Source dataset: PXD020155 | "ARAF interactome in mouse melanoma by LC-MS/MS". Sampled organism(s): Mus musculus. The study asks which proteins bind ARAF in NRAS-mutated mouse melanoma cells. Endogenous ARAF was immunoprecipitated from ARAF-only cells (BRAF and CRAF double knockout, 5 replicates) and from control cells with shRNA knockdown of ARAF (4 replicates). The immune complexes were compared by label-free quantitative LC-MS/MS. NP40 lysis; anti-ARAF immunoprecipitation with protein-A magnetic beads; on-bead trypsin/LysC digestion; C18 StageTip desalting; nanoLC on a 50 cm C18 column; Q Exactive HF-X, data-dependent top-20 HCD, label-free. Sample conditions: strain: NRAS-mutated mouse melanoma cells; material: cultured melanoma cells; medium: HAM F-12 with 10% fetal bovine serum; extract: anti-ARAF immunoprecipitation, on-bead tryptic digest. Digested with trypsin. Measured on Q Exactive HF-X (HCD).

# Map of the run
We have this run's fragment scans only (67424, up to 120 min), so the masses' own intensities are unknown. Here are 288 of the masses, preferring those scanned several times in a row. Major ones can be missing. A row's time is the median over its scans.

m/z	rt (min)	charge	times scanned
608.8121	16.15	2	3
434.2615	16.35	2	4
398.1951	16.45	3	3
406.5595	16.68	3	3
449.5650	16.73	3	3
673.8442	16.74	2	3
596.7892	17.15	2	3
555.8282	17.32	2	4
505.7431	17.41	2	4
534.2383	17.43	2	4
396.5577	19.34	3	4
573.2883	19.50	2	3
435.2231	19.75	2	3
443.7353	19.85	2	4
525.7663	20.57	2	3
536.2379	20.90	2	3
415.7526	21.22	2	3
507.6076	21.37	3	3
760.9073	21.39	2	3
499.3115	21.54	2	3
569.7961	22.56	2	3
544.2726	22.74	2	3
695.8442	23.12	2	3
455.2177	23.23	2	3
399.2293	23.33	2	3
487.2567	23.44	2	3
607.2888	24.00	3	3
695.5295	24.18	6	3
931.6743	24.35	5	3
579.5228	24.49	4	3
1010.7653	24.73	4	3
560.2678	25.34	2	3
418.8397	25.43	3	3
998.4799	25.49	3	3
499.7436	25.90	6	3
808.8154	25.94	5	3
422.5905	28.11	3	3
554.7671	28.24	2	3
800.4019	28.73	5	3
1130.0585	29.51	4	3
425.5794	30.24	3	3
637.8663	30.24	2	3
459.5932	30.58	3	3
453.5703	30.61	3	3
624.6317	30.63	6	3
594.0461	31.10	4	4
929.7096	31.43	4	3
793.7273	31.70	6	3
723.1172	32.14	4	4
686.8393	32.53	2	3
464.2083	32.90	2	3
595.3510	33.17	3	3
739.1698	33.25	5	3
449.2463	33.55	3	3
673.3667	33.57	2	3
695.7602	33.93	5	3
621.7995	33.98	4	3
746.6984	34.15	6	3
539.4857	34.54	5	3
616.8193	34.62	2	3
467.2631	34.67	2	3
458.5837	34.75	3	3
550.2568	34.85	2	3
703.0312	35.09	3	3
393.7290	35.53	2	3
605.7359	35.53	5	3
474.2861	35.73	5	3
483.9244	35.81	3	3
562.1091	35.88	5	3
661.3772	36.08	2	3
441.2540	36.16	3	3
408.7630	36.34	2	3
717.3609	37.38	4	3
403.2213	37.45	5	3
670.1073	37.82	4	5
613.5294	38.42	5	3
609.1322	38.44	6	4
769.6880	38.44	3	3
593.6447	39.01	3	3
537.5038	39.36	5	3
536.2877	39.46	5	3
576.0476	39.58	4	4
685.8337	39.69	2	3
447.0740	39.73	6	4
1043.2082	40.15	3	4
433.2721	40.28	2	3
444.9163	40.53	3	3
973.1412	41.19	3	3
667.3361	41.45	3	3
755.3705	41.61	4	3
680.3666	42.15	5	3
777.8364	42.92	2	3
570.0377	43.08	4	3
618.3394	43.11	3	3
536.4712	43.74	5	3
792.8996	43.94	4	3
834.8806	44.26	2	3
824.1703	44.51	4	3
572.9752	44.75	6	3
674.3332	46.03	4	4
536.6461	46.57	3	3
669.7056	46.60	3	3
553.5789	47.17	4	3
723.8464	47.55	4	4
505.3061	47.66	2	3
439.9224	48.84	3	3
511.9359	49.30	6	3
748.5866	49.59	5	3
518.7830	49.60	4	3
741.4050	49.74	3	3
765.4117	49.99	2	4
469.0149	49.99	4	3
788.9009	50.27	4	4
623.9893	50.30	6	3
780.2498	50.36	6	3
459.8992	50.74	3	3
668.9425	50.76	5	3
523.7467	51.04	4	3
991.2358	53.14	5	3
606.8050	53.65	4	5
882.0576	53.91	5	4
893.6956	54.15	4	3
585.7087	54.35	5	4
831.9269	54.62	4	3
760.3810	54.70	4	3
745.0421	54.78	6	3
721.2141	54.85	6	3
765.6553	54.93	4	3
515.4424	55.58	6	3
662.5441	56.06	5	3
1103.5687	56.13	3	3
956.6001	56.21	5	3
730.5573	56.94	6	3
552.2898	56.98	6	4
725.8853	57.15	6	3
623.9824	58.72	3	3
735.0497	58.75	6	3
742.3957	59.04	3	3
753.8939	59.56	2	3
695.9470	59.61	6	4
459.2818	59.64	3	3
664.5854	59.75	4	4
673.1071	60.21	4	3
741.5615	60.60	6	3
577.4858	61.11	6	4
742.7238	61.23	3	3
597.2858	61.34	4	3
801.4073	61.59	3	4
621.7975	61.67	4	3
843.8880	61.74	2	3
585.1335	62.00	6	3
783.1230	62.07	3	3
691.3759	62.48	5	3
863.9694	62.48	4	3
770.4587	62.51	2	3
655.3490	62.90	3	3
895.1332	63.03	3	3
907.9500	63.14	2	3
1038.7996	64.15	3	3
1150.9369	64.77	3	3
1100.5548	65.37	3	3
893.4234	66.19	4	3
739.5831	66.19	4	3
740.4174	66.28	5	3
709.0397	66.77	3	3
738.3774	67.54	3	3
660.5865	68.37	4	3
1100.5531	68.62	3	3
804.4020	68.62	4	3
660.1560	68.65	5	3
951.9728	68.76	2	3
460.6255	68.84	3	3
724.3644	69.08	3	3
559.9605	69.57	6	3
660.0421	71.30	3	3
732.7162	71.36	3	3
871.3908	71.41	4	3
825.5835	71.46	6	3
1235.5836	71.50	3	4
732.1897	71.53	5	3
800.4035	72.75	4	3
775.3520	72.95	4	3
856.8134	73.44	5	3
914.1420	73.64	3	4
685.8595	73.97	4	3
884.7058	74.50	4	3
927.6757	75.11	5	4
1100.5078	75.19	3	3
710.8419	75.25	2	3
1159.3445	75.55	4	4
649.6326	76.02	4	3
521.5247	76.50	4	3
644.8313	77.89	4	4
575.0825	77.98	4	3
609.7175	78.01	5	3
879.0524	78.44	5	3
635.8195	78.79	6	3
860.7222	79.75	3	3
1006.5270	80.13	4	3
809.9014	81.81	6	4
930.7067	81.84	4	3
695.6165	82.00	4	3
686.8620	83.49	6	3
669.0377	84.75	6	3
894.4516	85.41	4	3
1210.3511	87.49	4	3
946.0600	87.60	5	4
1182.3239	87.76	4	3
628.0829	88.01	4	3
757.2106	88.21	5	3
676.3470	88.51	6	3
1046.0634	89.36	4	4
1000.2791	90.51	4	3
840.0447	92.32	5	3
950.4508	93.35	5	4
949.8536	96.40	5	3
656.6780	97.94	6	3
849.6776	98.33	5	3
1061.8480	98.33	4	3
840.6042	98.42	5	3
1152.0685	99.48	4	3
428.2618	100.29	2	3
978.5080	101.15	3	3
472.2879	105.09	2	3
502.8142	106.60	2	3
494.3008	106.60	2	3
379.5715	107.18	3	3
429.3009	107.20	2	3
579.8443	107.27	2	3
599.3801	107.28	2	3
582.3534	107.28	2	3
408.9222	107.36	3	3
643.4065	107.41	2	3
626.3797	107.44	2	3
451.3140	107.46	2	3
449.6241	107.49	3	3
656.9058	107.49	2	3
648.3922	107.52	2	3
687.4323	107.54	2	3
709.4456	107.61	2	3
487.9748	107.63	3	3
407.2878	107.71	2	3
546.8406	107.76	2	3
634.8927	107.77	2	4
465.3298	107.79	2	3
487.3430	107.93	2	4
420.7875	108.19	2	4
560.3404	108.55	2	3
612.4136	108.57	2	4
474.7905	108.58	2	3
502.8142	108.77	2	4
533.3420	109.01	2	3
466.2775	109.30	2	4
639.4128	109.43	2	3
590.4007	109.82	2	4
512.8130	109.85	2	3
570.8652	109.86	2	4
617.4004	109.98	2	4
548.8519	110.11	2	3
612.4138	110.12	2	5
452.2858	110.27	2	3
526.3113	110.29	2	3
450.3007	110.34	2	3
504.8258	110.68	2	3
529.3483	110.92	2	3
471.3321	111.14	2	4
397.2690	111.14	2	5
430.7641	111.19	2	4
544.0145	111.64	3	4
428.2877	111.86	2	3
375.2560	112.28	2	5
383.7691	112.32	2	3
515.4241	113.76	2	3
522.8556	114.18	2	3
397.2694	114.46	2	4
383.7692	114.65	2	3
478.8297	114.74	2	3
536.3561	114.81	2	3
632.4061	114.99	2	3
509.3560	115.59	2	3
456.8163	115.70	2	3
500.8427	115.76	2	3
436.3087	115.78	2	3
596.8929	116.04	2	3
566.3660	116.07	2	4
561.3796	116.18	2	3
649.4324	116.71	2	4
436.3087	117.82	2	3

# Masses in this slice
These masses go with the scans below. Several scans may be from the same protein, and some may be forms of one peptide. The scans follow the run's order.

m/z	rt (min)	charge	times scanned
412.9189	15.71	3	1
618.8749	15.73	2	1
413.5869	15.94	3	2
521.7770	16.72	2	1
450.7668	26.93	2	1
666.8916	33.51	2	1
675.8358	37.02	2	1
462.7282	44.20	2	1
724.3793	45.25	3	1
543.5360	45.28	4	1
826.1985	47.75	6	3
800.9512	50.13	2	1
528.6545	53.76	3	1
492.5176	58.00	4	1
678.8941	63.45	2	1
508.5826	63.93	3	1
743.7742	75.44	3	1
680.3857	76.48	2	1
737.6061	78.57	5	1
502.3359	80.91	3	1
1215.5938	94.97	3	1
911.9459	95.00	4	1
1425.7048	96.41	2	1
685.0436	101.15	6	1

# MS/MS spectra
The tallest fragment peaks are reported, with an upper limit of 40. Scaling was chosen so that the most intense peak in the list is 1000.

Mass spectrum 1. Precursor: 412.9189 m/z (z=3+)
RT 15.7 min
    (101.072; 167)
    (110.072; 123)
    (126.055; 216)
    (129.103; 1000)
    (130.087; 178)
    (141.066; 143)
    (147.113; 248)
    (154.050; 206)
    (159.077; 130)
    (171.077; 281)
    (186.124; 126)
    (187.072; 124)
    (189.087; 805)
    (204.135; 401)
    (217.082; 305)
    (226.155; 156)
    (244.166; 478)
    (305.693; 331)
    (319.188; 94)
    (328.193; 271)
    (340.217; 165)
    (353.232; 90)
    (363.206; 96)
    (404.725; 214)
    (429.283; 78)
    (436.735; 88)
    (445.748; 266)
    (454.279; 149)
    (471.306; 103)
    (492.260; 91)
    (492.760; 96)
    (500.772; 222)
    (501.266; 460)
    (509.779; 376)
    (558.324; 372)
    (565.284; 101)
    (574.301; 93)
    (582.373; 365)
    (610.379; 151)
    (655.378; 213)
Suggested sequence: RPVTKPPAKDK
Confidence: confident
Protein: HECT domain E3 ubiquitin protein ligase 4 (Hectd4, E9Q2E4)
Interpreted peaks:
129.103,y1-H2O
130.087,y1-NH3
147.113,y1
319.188,y6-H2O^2
328.193,y6^2
340.217,b6^2
353.232,b3
454.279,b4
558.324,y5
582.373,b5
655.378,y6

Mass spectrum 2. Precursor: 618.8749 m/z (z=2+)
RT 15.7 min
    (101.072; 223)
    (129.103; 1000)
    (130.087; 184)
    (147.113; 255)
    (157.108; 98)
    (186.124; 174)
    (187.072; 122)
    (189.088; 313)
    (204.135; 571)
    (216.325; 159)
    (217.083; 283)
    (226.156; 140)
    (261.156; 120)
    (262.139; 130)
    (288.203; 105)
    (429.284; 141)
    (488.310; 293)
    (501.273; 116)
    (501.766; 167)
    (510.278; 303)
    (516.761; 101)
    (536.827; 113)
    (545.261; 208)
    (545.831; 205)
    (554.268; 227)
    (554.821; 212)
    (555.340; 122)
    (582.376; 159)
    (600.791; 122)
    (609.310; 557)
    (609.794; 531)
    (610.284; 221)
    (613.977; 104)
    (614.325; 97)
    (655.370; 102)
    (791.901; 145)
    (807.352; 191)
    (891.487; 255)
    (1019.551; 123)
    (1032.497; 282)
The same neutral mass as scan 1, in a different charge state and at about the same time. Recurring here: scan 1's b5, y1 and y6.
Suggested sequence: RPVTKPPAKDK
Confidence: probable
Protein: HECT domain E3 ubiquitin protein ligase 4 (Hectd4, E9Q2E4)
Interpreted peaks:
129.103,y1-H2O
130.087,y1-NH3
147.113,y1
262.139,y2
488.310,b9^2
536.827,b10-H2O^2
545.831,b10^2
582.376,b5
655.370,y6

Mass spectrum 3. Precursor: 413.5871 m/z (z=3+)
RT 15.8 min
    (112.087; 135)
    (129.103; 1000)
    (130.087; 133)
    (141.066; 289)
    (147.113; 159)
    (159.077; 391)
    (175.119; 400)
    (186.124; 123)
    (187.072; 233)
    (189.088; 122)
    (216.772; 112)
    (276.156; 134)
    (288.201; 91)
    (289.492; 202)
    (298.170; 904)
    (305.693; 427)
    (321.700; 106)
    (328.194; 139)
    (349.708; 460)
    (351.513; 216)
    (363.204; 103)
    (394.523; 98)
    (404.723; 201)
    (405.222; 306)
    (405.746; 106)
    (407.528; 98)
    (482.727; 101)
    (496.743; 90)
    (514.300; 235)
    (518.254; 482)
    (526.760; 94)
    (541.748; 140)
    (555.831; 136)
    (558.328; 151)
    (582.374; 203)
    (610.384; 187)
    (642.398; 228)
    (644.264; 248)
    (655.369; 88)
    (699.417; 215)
Suggested sequence: KPTVKPKSPEK
Confidence: probable
Protein: HECT domain E3 ubiquitin protein ligase 4 (Hectd4, E9Q2E4)
Interpreted peaks:
129.103,y1-H2O
130.087,y1-NH3
147.113,y1
276.156,y2
555.831,y10^2

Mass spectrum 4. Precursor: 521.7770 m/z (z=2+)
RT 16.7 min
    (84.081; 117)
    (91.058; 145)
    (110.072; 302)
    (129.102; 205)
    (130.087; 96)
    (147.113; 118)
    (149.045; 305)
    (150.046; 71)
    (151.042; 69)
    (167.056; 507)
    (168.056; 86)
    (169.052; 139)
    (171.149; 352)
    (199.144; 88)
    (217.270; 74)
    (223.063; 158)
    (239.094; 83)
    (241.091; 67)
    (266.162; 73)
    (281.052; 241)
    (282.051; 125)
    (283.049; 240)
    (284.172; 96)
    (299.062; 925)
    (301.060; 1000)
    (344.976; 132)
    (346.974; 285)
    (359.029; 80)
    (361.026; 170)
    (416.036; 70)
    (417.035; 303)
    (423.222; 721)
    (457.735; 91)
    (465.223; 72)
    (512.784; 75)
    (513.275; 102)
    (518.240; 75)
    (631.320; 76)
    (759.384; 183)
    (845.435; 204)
Suggested sequence: RMTEIQHK
Confidence: probable
Protein: ATP-dependent RNA helicase DDX18 (Ddx18, Q8K363)
Interpreted peaks:
84.081,imm(K-NH3)
110.072,imm(H)
129.102,y1-H2O
130.087,y1-NH3
147.113,y1
266.162,y2-H2O
284.172,y2
518.240,b4
631.320,b5
759.384,b6

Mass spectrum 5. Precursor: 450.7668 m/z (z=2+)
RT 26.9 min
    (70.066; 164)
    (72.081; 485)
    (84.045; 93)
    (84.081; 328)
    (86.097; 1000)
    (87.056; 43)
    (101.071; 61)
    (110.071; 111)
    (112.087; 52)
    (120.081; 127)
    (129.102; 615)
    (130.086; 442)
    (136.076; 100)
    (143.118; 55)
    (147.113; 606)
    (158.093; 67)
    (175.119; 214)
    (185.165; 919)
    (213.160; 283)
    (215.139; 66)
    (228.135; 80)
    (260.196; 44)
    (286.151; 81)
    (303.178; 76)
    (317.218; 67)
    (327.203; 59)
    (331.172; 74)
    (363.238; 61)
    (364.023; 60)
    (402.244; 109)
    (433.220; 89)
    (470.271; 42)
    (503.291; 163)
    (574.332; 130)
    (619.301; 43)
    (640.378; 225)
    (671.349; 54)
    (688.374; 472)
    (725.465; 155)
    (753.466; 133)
Suggested sequence: VLNATVQR
Confidence: confident
Protein: HECT domain E3 ubiquitin protein ligase 4 (Hectd4, E9Q2E4)
Interpreted peaks:
72.081,imm(V)
84.045,imm(Q-NH3)
86.097,imm(L/I)
87.056,imm(N)
101.071,imm(Q)
112.087,imm(R-NH3)
158.093,y1-NH3
175.119,y1
185.165,a2
213.160,b2
228.135,internal LN
286.151,y2-NH3
303.178,y2
327.203,b3
402.244,y3
503.291,y4
574.332,y5
671.349,y6-NH3
688.374,y6
Looks chimeric with: IERAIGLK [z=2] - y1 147.113, y2 260.196, y3 317.218, b4 470.271, b6 640.378, b7 753.466

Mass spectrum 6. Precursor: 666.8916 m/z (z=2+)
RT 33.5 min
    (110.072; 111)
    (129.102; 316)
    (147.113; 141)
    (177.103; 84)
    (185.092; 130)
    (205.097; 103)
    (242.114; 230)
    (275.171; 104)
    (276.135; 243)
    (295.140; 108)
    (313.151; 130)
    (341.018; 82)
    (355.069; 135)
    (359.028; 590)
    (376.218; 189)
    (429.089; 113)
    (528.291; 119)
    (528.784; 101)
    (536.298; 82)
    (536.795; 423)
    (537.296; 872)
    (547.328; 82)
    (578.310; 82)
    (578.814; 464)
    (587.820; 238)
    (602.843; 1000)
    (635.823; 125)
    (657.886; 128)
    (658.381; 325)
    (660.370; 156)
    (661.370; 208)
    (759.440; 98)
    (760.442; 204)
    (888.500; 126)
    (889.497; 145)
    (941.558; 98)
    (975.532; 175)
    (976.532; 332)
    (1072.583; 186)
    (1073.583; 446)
Suggested sequence: GFAVVEIRSRAK
Confidence: probable
Protein: HECT domain E3 ubiquitin protein ligase 4 (Hectd4, E9Q2E4)
Interpreted peaks:
129.102,y1-H2O
147.113,y1
177.103,a2
205.097,b2
276.135,b3
657.886,precursor-H2O^2
658.381,precursor-NH3^2
941.558,y8-NH3
Looks chimeric with: ASTPSQVNGITGAK [z=2] - y3 275.171, y4 376.218, y7 660.370, y8 759.440

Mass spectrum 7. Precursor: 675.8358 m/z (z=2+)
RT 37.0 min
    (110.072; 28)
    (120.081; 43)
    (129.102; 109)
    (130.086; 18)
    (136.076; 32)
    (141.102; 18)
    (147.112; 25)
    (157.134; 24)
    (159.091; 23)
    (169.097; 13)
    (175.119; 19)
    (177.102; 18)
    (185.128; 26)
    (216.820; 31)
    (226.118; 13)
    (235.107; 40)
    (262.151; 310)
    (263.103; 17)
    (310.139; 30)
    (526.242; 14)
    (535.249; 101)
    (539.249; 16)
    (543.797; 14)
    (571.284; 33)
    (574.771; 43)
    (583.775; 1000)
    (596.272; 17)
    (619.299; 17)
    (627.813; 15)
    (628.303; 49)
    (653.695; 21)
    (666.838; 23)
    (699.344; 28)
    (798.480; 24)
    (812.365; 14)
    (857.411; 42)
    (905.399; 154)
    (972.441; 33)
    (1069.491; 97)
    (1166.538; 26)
Suggested sequence: IAPPDGTAGPPDSR
Confidence: confident
Protein: HECT domain E3 ubiquitin protein ligase 4 (Hectd4, E9Q2E4)
Interpreted peaks:
141.102,internal AP-CO
157.134,a2
169.097,internal AP
175.119,y1
185.128,b2
226.118,internal AGP
262.151,y2
310.139,internal PPD
526.242,y11-H2O^2
535.249,y11^2
539.249,internal PPDGTA
571.284,y5
574.771,y12-H2O^2
583.775,y12^2
619.299,y13^2
628.303,y6
699.344,y7
857.411,y9
972.441,y10
1069.491,y11
1166.538,y12

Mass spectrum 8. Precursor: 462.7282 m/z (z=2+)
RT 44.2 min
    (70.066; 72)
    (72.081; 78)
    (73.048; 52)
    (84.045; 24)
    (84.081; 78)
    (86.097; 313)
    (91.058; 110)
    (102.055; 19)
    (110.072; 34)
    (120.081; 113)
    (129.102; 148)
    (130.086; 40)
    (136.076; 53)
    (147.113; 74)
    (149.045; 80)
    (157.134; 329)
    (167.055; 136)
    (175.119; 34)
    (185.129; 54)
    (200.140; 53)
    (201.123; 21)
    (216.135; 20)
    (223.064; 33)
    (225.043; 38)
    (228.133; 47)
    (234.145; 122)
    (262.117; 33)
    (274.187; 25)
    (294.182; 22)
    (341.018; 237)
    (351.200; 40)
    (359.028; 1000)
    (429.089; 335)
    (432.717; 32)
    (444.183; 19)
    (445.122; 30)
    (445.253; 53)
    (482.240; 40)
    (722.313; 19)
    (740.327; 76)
Suggested sequence: AIEEMGFK
Confidence: confident
Protein: ATP-dependent RNA helicase DDX18 (Ddx18, Q8K363)
Interpreted peaks:
84.045,imm(E-H2O)
84.081,imm(K-NH3)
86.097,imm(L/I)
102.055,imm(E)
120.081,imm(F)
129.102,y1-H2O
130.086,y1-NH3
147.113,y1
157.134,a2
185.129,b2
294.182,y2
351.200,y3
482.240,y4
722.313,y6-H2O
740.327,y6

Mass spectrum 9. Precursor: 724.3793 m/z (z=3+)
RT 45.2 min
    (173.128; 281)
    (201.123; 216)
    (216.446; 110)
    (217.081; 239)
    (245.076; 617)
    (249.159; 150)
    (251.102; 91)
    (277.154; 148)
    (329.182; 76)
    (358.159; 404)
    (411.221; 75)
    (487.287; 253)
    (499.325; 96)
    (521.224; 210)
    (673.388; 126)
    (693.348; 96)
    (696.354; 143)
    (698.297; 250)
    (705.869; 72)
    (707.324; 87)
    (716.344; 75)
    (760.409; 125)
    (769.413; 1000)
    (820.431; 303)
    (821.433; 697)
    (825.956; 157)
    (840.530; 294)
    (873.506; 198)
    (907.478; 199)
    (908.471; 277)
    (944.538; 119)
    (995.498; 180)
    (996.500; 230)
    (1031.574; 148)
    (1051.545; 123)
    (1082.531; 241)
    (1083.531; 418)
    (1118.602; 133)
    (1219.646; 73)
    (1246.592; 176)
Suggested sequence: DEIYIPLQDEDPKKPKDK
Confidence: probable
Protein: HECT domain E3 ubiquitin protein ligase 4 (Hectd4, E9Q2E4)
Interpreted peaks:
217.081,a2
245.076,b2
358.159,b3
487.287,y4
521.224,b4
698.297,internal PLQDED
760.409,y13-H2O^2
769.413,y13^2
825.956,y14^2
840.530,y7
907.478,y15^2

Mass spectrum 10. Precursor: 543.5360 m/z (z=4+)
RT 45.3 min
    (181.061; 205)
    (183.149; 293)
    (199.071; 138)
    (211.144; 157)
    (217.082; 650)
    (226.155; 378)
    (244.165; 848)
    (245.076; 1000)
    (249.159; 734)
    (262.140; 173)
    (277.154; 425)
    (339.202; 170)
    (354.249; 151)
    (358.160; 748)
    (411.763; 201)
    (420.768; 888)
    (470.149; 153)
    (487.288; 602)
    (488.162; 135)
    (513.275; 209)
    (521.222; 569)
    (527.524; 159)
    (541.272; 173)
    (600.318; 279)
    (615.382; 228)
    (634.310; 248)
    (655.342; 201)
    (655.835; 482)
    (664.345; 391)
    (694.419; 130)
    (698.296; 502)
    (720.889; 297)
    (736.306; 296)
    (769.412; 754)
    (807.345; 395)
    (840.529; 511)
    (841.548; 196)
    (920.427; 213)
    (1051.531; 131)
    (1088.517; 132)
The same neutral mass as scan 9, at another charge and at about the same time. Recurring here: that scan's b2, b3, b4, y4, y7 and y13^2.
Suggested sequence: DEIYIPLQDEDPKKPKDK
Confidence: confident
Protein: HECT domain E3 ubiquitin protein ligase 4 (Hectd4, E9Q2E4)
Interpreted peaks:
183.149,internal IP-CO
211.144,internal IP
217.082,a2
226.155,internal PK
245.076,b2
249.159,internal IY-CO
262.140,y2
277.154,internal IY
339.202,internal PLQ
354.249,internal PKK
358.160,b3
411.763,y7-H2O^2
420.768,y7^2
487.288,y4
488.162,internal QDED
513.275,y13^3
521.222,b4
600.318,y10^2
615.382,y5
634.310,b5
655.342,y11-H2O^2
655.835,y11-NH3^2
664.345,y11^2
694.419,internal PKKPKD
698.296,internal PLQDED
720.889,y12^2
769.412,y13^2
840.529,y7

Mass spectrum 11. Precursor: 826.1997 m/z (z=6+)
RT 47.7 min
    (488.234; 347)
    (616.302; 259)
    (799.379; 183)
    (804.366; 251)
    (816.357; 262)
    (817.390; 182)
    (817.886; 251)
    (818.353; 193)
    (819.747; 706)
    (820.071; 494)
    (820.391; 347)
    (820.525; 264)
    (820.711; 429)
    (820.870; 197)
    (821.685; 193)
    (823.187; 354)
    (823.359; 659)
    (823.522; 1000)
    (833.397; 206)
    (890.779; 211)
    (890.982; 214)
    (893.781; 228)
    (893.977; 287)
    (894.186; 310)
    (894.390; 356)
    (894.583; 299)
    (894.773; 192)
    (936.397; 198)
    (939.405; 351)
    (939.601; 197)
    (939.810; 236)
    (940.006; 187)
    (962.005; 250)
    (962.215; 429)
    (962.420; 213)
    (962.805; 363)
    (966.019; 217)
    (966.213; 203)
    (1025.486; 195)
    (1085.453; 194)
Suggested sequence: not identified

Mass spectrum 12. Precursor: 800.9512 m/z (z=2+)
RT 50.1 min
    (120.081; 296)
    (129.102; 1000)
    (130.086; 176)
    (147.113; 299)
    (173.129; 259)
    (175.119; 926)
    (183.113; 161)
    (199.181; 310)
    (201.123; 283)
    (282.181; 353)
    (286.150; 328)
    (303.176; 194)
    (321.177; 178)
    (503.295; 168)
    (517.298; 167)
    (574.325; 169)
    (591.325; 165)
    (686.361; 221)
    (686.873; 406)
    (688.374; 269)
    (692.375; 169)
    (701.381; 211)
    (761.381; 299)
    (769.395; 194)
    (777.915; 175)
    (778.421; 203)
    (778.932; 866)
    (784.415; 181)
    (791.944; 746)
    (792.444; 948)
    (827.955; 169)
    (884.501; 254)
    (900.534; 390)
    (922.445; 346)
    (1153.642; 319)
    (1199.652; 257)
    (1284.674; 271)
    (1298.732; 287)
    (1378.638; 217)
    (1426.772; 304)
Against scan 5, this peptide measures about 700.37 Da heavier. Shared peaks include scan 5's y1, y2, y4, y5 and y6.
Suggested sequence: VTVMNRVLNATVQR
Confidence: confident
Protein: HECT domain E3 ubiquitin protein ligase 4 (Hectd4, E9Q2E4)
Interpreted peaks:
173.129,a2
175.119,y1
183.113,b2-H2O
201.123,b2
282.181,b3-H2O
286.150,y2-NH3
303.176,y2
503.295,y4
574.325,y5
591.325,b11-H2O^2
688.374,y6
692.375,y12-NH3^2
701.381,b6
791.944,precursor-H2O^2
792.444,precursor-NH3^2
900.534,y8
1153.642,y10-NH3
1199.652,b11
1284.674,y11-NH3
1298.732,b12
1426.772,b13

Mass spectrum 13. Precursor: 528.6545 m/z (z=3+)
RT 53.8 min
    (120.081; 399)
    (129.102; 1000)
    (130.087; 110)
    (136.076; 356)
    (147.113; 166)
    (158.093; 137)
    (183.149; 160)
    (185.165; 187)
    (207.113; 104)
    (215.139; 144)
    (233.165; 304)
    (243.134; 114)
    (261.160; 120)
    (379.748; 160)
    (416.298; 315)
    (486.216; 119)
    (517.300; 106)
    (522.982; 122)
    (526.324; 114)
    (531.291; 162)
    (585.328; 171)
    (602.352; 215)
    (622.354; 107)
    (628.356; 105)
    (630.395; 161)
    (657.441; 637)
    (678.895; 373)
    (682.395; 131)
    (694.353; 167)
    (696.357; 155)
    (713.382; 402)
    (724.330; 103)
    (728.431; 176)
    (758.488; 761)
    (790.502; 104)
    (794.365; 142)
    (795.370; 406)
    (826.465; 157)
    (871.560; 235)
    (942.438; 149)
Suggested sequence: KVLEDQLTQILRK
Confidence: confident
Protein: HECT domain E3 ubiquitin protein ligase 4 (Hectd4, E9Q2E4)
Interpreted peaks:
129.102,y1-H2O
130.087,y1-NH3
147.113,y1
215.139,internal LT
243.134,internal LE
379.748,y6^2
416.298,y3
486.216,internal LEDQ
522.982,precursor-NH3^3
585.328,b5
622.354,y10^2
657.441,y5
678.895,y11^2
696.357,b6-NH3
713.382,b6
728.431,y12^2
758.488,y6
826.465,b7

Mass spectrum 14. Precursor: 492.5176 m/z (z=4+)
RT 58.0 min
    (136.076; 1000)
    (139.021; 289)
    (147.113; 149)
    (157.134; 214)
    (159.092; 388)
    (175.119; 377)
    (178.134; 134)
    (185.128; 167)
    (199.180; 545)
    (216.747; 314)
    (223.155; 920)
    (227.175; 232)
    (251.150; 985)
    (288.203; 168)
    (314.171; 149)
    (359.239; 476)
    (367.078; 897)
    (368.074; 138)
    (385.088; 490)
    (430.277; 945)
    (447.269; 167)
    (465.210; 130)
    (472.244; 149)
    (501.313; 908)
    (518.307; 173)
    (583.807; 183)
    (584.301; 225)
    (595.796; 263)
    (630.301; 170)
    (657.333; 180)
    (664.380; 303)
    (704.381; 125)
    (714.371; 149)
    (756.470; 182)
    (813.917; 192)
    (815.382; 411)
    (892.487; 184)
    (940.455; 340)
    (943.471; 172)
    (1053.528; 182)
Suggested sequence: HIPVAWENKDIYAAAIR
Confidence: confident
Protein: HECT domain E3 ubiquitin protein ligase 4 (Hectd4, E9Q2E4)
Interpreted peaks:
136.076,imm(Y)
157.134,internal AI-CO
159.092,imm(W)
175.119,y1
185.128,internal AI
223.155,a2
251.150,b2
288.203,y2
359.239,y3
430.277,y4
447.269,b4
501.313,y5
518.307,b5
595.796,b10^2
664.380,y6
704.381,b6
892.487,y8

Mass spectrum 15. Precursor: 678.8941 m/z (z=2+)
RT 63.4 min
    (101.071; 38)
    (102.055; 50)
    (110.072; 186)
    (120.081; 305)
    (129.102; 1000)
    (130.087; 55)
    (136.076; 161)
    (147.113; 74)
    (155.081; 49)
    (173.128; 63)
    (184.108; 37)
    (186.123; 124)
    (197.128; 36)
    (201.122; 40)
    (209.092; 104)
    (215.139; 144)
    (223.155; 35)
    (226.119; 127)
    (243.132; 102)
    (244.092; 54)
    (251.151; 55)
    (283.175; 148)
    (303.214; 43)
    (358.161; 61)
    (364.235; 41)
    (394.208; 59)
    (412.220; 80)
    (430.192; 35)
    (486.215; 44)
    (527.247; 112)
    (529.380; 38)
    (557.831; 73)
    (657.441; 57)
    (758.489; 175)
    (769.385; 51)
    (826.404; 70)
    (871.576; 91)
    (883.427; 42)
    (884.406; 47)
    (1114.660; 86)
Against scan 13, this peptide measures about 227.17 Da lighter. The peaks in common include scan 13's y1, y5 and y6. Shifted by that mass: scan 13's b5 to 358.161 (b3 here), b6 to 486.215 (b4 here).
Suggested sequence: LEDQLTQILRK
Confidence: confident
Protein: HECT domain E3 ubiquitin protein ligase 4 (Hectd4, E9Q2E4)
Interpreted peaks:
101.071,imm(Q)
102.055,imm(E)
129.102,y1-H2O
130.087,y1-NH3
147.113,y1
215.139,a2
243.132,b2
303.214,y2
358.161,b3
486.215,b4
529.380,y4
557.831,y9^2
657.441,y5
758.489,y6
871.576,y7
1114.660,y9

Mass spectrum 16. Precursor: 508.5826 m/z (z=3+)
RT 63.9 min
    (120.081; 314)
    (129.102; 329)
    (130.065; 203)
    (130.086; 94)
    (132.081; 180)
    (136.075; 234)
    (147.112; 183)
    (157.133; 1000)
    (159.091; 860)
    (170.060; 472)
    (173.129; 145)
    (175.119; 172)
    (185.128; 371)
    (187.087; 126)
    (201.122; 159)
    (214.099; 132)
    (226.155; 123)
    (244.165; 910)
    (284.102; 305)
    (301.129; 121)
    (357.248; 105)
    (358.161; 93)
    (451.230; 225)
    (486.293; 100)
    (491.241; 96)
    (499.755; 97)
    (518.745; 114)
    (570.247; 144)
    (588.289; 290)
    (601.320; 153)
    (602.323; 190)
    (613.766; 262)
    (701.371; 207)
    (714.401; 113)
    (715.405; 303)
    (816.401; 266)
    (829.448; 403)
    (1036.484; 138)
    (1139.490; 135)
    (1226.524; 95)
Suggested sequence: AILSCGYDLHFER
Confidence: confident
Protein: HECT domain E3 ubiquitin protein ligase 4 (Hectd4, E9Q2E4)
Interpreted peaks:
120.081,imm(F)
136.075,imm(Y)
157.133,a2
175.119,y1
185.128,b2
451.230,y3
518.745,y8^2
570.247,y9^2
588.289,y4
613.766,y10^2
701.371,y5
816.401,y6
1036.484,y8
1139.490,y9
1226.524,y10
Looks chimeric with: WNLDELPK [z=2] - y1 147.112, y2 244.165, b2 301.129, y3 357.248, y4 486.293, y5 601.320, y6 714.401

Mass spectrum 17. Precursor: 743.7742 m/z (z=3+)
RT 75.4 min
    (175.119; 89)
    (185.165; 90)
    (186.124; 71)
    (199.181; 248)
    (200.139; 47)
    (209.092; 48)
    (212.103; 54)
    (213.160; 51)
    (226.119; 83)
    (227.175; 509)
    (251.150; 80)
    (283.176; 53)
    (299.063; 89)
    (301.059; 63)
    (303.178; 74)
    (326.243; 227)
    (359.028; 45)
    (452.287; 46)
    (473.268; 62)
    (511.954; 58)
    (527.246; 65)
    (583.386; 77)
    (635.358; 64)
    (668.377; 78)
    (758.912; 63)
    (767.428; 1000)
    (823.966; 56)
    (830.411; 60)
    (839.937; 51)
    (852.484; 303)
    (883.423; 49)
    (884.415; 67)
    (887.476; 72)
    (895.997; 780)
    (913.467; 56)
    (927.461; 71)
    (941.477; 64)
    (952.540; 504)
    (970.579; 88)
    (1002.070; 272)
Suggested sequence: LLVISGIPTHLDEAVVRGAIR
Confidence: probable
Protein: HECT domain E3 ubiquitin protein ligase 4 (Hectd4, E9Q2E4)
Interpreted peaks:
175.119,y1
185.165,internal LV-CO
199.181,a2
213.160,internal LV
227.175,b2
251.150,internal HL
326.243,b3
583.386,b6
635.358,y18^3
668.377,y12^2
758.912,y14-NH3^2
767.428,y14^2
823.966,y15^2
852.484,y16^2
887.476,y17-NH3^2
895.997,y17^2
952.540,y18^2
970.579,y9
1002.070,y19^2

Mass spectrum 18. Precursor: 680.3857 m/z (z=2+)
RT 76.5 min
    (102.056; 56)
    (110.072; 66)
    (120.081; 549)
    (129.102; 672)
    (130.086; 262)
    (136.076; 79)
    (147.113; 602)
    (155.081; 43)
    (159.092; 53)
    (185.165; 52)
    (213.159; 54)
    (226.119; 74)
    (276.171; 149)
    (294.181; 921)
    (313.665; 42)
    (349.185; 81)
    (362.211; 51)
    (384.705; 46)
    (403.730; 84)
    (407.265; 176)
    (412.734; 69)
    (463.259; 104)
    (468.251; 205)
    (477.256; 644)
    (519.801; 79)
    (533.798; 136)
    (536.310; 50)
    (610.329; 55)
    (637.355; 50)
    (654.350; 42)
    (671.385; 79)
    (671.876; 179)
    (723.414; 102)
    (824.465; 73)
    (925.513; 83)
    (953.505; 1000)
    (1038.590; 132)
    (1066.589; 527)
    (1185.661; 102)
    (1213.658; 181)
Suggested sequence: PGAREVLTEIFK
Confidence: confident
Protein: HECT domain E3 ubiquitin protein ligase 4 (Hectd4, E9Q2E4)
Interpreted peaks:
102.056,imm(E)
120.081,imm(F)
129.102,y1-H2O
130.086,y1-NH3
147.113,y1
155.081,b2
185.165,internal VL-CO
213.159,internal VL
226.119,b3
276.171,y2-H2O
294.181,y2
362.211,b7^2
403.730,b8-H2O^2
407.265,y3
412.734,b8^2
468.251,b9-H2O^2
477.256,b9^2
533.798,b10^2
536.310,y4
610.329,b6
637.355,y5
671.385,precursor-H2O^2
671.876,precursor-NH3^2
723.414,b7
824.465,b8
925.513,a9
953.505,b9
1038.590,a10
1066.589,b10
1185.661,a11
1213.658,b11

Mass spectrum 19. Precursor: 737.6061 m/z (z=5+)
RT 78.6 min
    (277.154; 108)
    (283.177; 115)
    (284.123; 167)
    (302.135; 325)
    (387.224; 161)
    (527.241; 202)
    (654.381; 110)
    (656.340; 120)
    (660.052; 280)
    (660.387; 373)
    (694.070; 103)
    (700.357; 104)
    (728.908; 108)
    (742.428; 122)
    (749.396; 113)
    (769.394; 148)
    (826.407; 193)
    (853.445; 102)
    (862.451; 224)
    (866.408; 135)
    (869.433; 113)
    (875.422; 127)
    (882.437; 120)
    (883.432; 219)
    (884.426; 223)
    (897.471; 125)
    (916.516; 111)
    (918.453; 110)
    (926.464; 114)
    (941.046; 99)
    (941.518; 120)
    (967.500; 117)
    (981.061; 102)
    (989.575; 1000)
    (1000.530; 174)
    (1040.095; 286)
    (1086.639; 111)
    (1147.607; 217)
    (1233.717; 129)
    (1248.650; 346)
Suggested sequence: VSDIYLSKEQINSQTPGNLLHLFFTNVRPPKK
Confidence: possible
Protein: HECT domain E3 ubiquitin protein ligase 4 (Hectd4, E9Q2E4), if the peptide is right
Interpreted peaks:
284.123,b3-H2O
302.135,b3
660.052,y17^3
660.387,y17^3+i
742.428,y12^2
941.046,y16^2
981.061,y17-NH3^2
989.575,y17^2
1040.095,y18^2
1086.639,y9
1233.717,y10

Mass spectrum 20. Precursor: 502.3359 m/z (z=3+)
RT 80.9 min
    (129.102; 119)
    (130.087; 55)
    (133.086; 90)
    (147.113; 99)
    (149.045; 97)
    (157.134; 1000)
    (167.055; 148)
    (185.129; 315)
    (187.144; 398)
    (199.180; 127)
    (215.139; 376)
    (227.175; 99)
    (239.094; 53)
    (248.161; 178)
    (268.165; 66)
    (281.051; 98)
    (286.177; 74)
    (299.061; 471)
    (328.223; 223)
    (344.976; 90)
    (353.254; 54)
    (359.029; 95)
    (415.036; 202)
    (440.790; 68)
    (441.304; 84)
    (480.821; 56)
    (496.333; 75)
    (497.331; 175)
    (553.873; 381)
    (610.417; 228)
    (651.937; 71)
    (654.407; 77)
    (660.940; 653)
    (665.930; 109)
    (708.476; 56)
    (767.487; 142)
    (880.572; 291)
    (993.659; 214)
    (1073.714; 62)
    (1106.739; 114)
Suggested sequence: ALTLLIILRHLTK
Confidence: confident
Protein: HECT domain E3 ubiquitin protein ligase 4 (Hectd4, E9Q2E4)
Interpreted peaks:
129.102,y1-H2O
130.087,y1-NH3
147.113,y1
157.134,a2
185.129,b2
187.144,internal LT-CO
199.180,internal LL-CO
215.139,internal LT
227.175,internal LL
248.161,y2
268.165,b3-H2O
286.177,b3
328.223,internal LTL
440.790,y7^2
441.304,internal LTLL
496.333,precursor-H2O^3
497.331,y8^2
553.873,y9^2
610.417,y10^2
651.937,y11-H2O^2
654.407,y5
660.940,y11^2
708.476,y12-H2O^2
767.487,y6
880.572,y7
993.659,y8
1106.739,y9

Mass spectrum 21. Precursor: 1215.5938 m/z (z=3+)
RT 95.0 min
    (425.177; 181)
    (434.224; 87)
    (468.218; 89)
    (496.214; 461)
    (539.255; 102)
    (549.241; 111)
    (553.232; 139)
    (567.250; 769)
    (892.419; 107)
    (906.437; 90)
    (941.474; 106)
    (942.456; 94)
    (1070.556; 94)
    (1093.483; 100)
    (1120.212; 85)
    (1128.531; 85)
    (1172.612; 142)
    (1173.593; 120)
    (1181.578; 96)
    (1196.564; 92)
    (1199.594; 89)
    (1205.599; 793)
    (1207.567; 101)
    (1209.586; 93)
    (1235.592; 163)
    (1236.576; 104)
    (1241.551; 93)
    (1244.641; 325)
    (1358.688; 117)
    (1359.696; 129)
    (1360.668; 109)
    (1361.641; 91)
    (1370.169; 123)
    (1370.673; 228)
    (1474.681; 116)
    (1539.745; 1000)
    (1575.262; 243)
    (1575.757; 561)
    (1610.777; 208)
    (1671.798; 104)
Suggested sequence: TADHAAPEITLDPLEIVGGEIRASENSYFCQAAR
Confidence: possible
Protein: HECT domain E3 ubiquitin protein ligase 4 (Hectd4, E9Q2E4), if the peptide is right
Interpreted peaks:
425.177,b4
468.218,a5
496.214,b5
539.255,a6
549.241,b6-H2O
567.250,b6
892.419,y16-H2O^2
906.437,b9
1205.599,y22^2
1209.586,precursor-H2O^3
1235.592,b12
1361.641,y25-NH3^2
1370.169,y25^2
1370.673,y25^2+i
1539.745,y28^2
1575.262,y29^2
1575.757,y29^2+i
1610.777,y30^2

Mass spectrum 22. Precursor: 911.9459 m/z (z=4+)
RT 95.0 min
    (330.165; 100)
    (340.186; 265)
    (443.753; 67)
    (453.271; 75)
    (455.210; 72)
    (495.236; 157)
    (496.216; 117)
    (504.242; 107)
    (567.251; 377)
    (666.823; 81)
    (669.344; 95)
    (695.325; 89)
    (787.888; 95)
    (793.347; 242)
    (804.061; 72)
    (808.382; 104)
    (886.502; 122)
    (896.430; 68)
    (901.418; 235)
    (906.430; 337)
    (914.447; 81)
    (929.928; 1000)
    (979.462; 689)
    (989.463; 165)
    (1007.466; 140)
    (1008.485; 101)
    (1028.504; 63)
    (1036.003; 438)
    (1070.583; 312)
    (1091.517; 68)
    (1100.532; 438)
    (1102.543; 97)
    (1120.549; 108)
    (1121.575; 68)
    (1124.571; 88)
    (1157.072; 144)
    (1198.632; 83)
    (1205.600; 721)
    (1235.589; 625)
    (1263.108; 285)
Suggested sequence: TADHAAPEITLDPLEIVGGEIRASENSYFCQAAR
Confidence: probable
Protein: HECT domain E3 ubiquitin protein ligase 4 (Hectd4, E9Q2E4)
Interpreted peaks:
330.165,internal TLD
340.186,internal PEI
453.271,internal PLEI
455.210,internal DPLE
495.236,b10-H2O^2
496.216,b5
504.242,b10^2
567.251,b6
666.823,b13^2
669.344,internal PEITLD
695.325,y6
787.888,b15^2
793.347,b8
804.061,y22^3
808.382,y14^2
901.418,y16^2
906.430,b9
929.928,y17^2
979.462,y18^2
989.463,b10-H2O
1036.003,y19^2
1091.517,y20-H2O^2
1100.532,y20^2
1102.543,b11-H2O
1157.072,y21^2
1205.600,y22^2
1235.589,b12
1263.108,y23^2

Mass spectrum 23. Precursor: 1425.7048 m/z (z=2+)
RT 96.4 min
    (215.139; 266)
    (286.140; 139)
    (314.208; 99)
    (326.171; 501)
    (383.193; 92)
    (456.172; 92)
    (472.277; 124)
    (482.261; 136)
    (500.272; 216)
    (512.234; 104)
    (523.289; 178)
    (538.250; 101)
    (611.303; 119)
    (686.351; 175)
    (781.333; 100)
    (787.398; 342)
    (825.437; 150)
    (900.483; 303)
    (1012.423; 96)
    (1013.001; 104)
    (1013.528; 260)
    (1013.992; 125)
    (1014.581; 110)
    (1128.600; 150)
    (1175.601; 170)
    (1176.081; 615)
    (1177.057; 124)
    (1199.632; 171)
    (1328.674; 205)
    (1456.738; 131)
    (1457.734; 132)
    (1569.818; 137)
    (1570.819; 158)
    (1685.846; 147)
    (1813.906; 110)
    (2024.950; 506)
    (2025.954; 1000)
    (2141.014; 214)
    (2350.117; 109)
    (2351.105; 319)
Suggested sequence: TLVGEPLDPDQ[Deamidated]DLQEADILTYNYVK
Confidence: likely
Other possibilities: TLVGEPLDPDQDLQ[Deamidated]EADILTYNYVK (unlikely)
The fragments leave the site open.
Protein: HECT domain E3 ubiquitin protein ligase 4 (Hectd4, E9Q2E4)
Interpreted peaks, taking the likeliest candidate:
215.139,b2
286.140,internal VGE
314.208,b3
326.171,internal PLD
383.193,internal VGEP
472.277,a5
482.261,b5-H2O
500.272,b5
523.289,y4
538.250,internal PLDPD
686.351,y5
787.398,y6
825.437,b8
900.483,y7
1128.600,y9
1199.632,y10
1328.674,y11
1456.738,y12
1457.734,y12+i
1569.818,y13
1570.819,y13+i
2025.954,y17

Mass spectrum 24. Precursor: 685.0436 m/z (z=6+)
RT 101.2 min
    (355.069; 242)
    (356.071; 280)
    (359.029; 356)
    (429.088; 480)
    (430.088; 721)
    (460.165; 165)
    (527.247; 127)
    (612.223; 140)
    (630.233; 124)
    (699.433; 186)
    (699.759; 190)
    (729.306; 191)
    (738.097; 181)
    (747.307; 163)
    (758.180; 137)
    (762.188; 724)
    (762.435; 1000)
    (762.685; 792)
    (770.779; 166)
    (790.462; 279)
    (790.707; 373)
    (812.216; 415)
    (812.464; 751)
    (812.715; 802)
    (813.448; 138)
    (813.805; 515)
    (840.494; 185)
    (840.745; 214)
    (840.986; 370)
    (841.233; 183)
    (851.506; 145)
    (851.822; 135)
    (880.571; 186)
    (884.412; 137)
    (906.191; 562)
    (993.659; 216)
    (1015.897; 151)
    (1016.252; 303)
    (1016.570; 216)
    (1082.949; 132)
Suggested sequence: ASDADSTVLSIGGSKPEDMLWFHRALTLLIILRHLTK
Confidence: possible
Protein: HECT domain E3 ubiquitin protein ligase 4 (Hectd4, E9Q2E4), if the peptide is right
Interpreted peaks:
460.165,b5
630.233,b7-H2O
729.306,b8-H2O
747.307,b8
880.571,y7
906.191,y22^3
993.659,y8
1015.897,y26^3

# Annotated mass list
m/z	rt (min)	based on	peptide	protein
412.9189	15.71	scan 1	RPVTKPPAKDK	Hectd4
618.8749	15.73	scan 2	RPVTKPPAKDK	Hectd4
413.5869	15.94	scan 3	KPTVKPKSPEK	Hectd4
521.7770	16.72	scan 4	RMTEIQHK	Ddx18
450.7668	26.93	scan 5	VLNATVQR	Hectd4
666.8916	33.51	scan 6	GFAVVEIRSRAK	Hectd4
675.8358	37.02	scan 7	IAPPDGTAGPPDSR	Hectd4
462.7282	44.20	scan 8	AIEEMGFK	Ddx18
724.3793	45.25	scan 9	DEIYIPLQDEDPKKPKDK	Hectd4
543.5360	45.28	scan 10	DEIYIPLQDEDPKKPKDK	Hectd4
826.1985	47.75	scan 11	unlabelled	-
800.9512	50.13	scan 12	VTVMNRVLNATVQR	Hectd4
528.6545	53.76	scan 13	KVLEDQLTQILRK	Hectd4
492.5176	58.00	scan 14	HIPVAWENKDIYAAAIR	Hectd4
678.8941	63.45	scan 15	LEDQLTQILRK	Hectd4
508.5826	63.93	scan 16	AILSCGYDLHFER	Hectd4
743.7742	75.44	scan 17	LLVISGIPTHLDEAVVRGAIR	Hectd4
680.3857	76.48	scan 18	PGAREVLTEIFK	Hectd4
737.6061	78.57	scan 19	VSDIYLSKEQINSQTPGNLLHLFFTNVRPPKK (uncertain)	Hectd4, if the peptide is right
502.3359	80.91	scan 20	ALTLLIILRHLTK	Hectd4
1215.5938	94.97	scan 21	TADHAAPEITLDPLEIVGGEIRASENSYFCQAAR (uncertain)	Hectd4, if the peptide is right
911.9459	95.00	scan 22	TADHAAPEITLDPLEIVGGEIRASENSYFCQAAR	Hectd4
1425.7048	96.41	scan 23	TLVGEPLDPDQ[Deamidated]DLQEADILTYNYVK (site uncertain)	Hectd4
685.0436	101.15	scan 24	ASDADSTVLSIGGSKPEDMLWFHRALTLLIILRHLTK (uncertain)	Hectd4, if the peptide is right

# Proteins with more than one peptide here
- Scans 1, 2, 3, 5, 6, 7, 9, 10, 12, 13, 14, 15, 16, 17, 18, 20, 22 and 23: 16 peptides of HECT domain E3 ubiquitin protein ligase 4 (Hectd4, E9Q2E4). These scans cover residues 3358-3370, 3399-3419, 3431-3448, 3589-3600, 3669-3680, 3730-3742, 3772-3782, 3797-3807, 3854-3866, 3987-4034, 4151-4175, 4230-4246 and 4366-4379 of its 4418 residues. Scans 19, 21 and 24 may belong here too.
- Scans 4 and 8: 2 peptides of ATP-dependent RNA helicase DDX18 (Ddx18, Q8K363). These scans cover residues 183-198 of its 660 residues.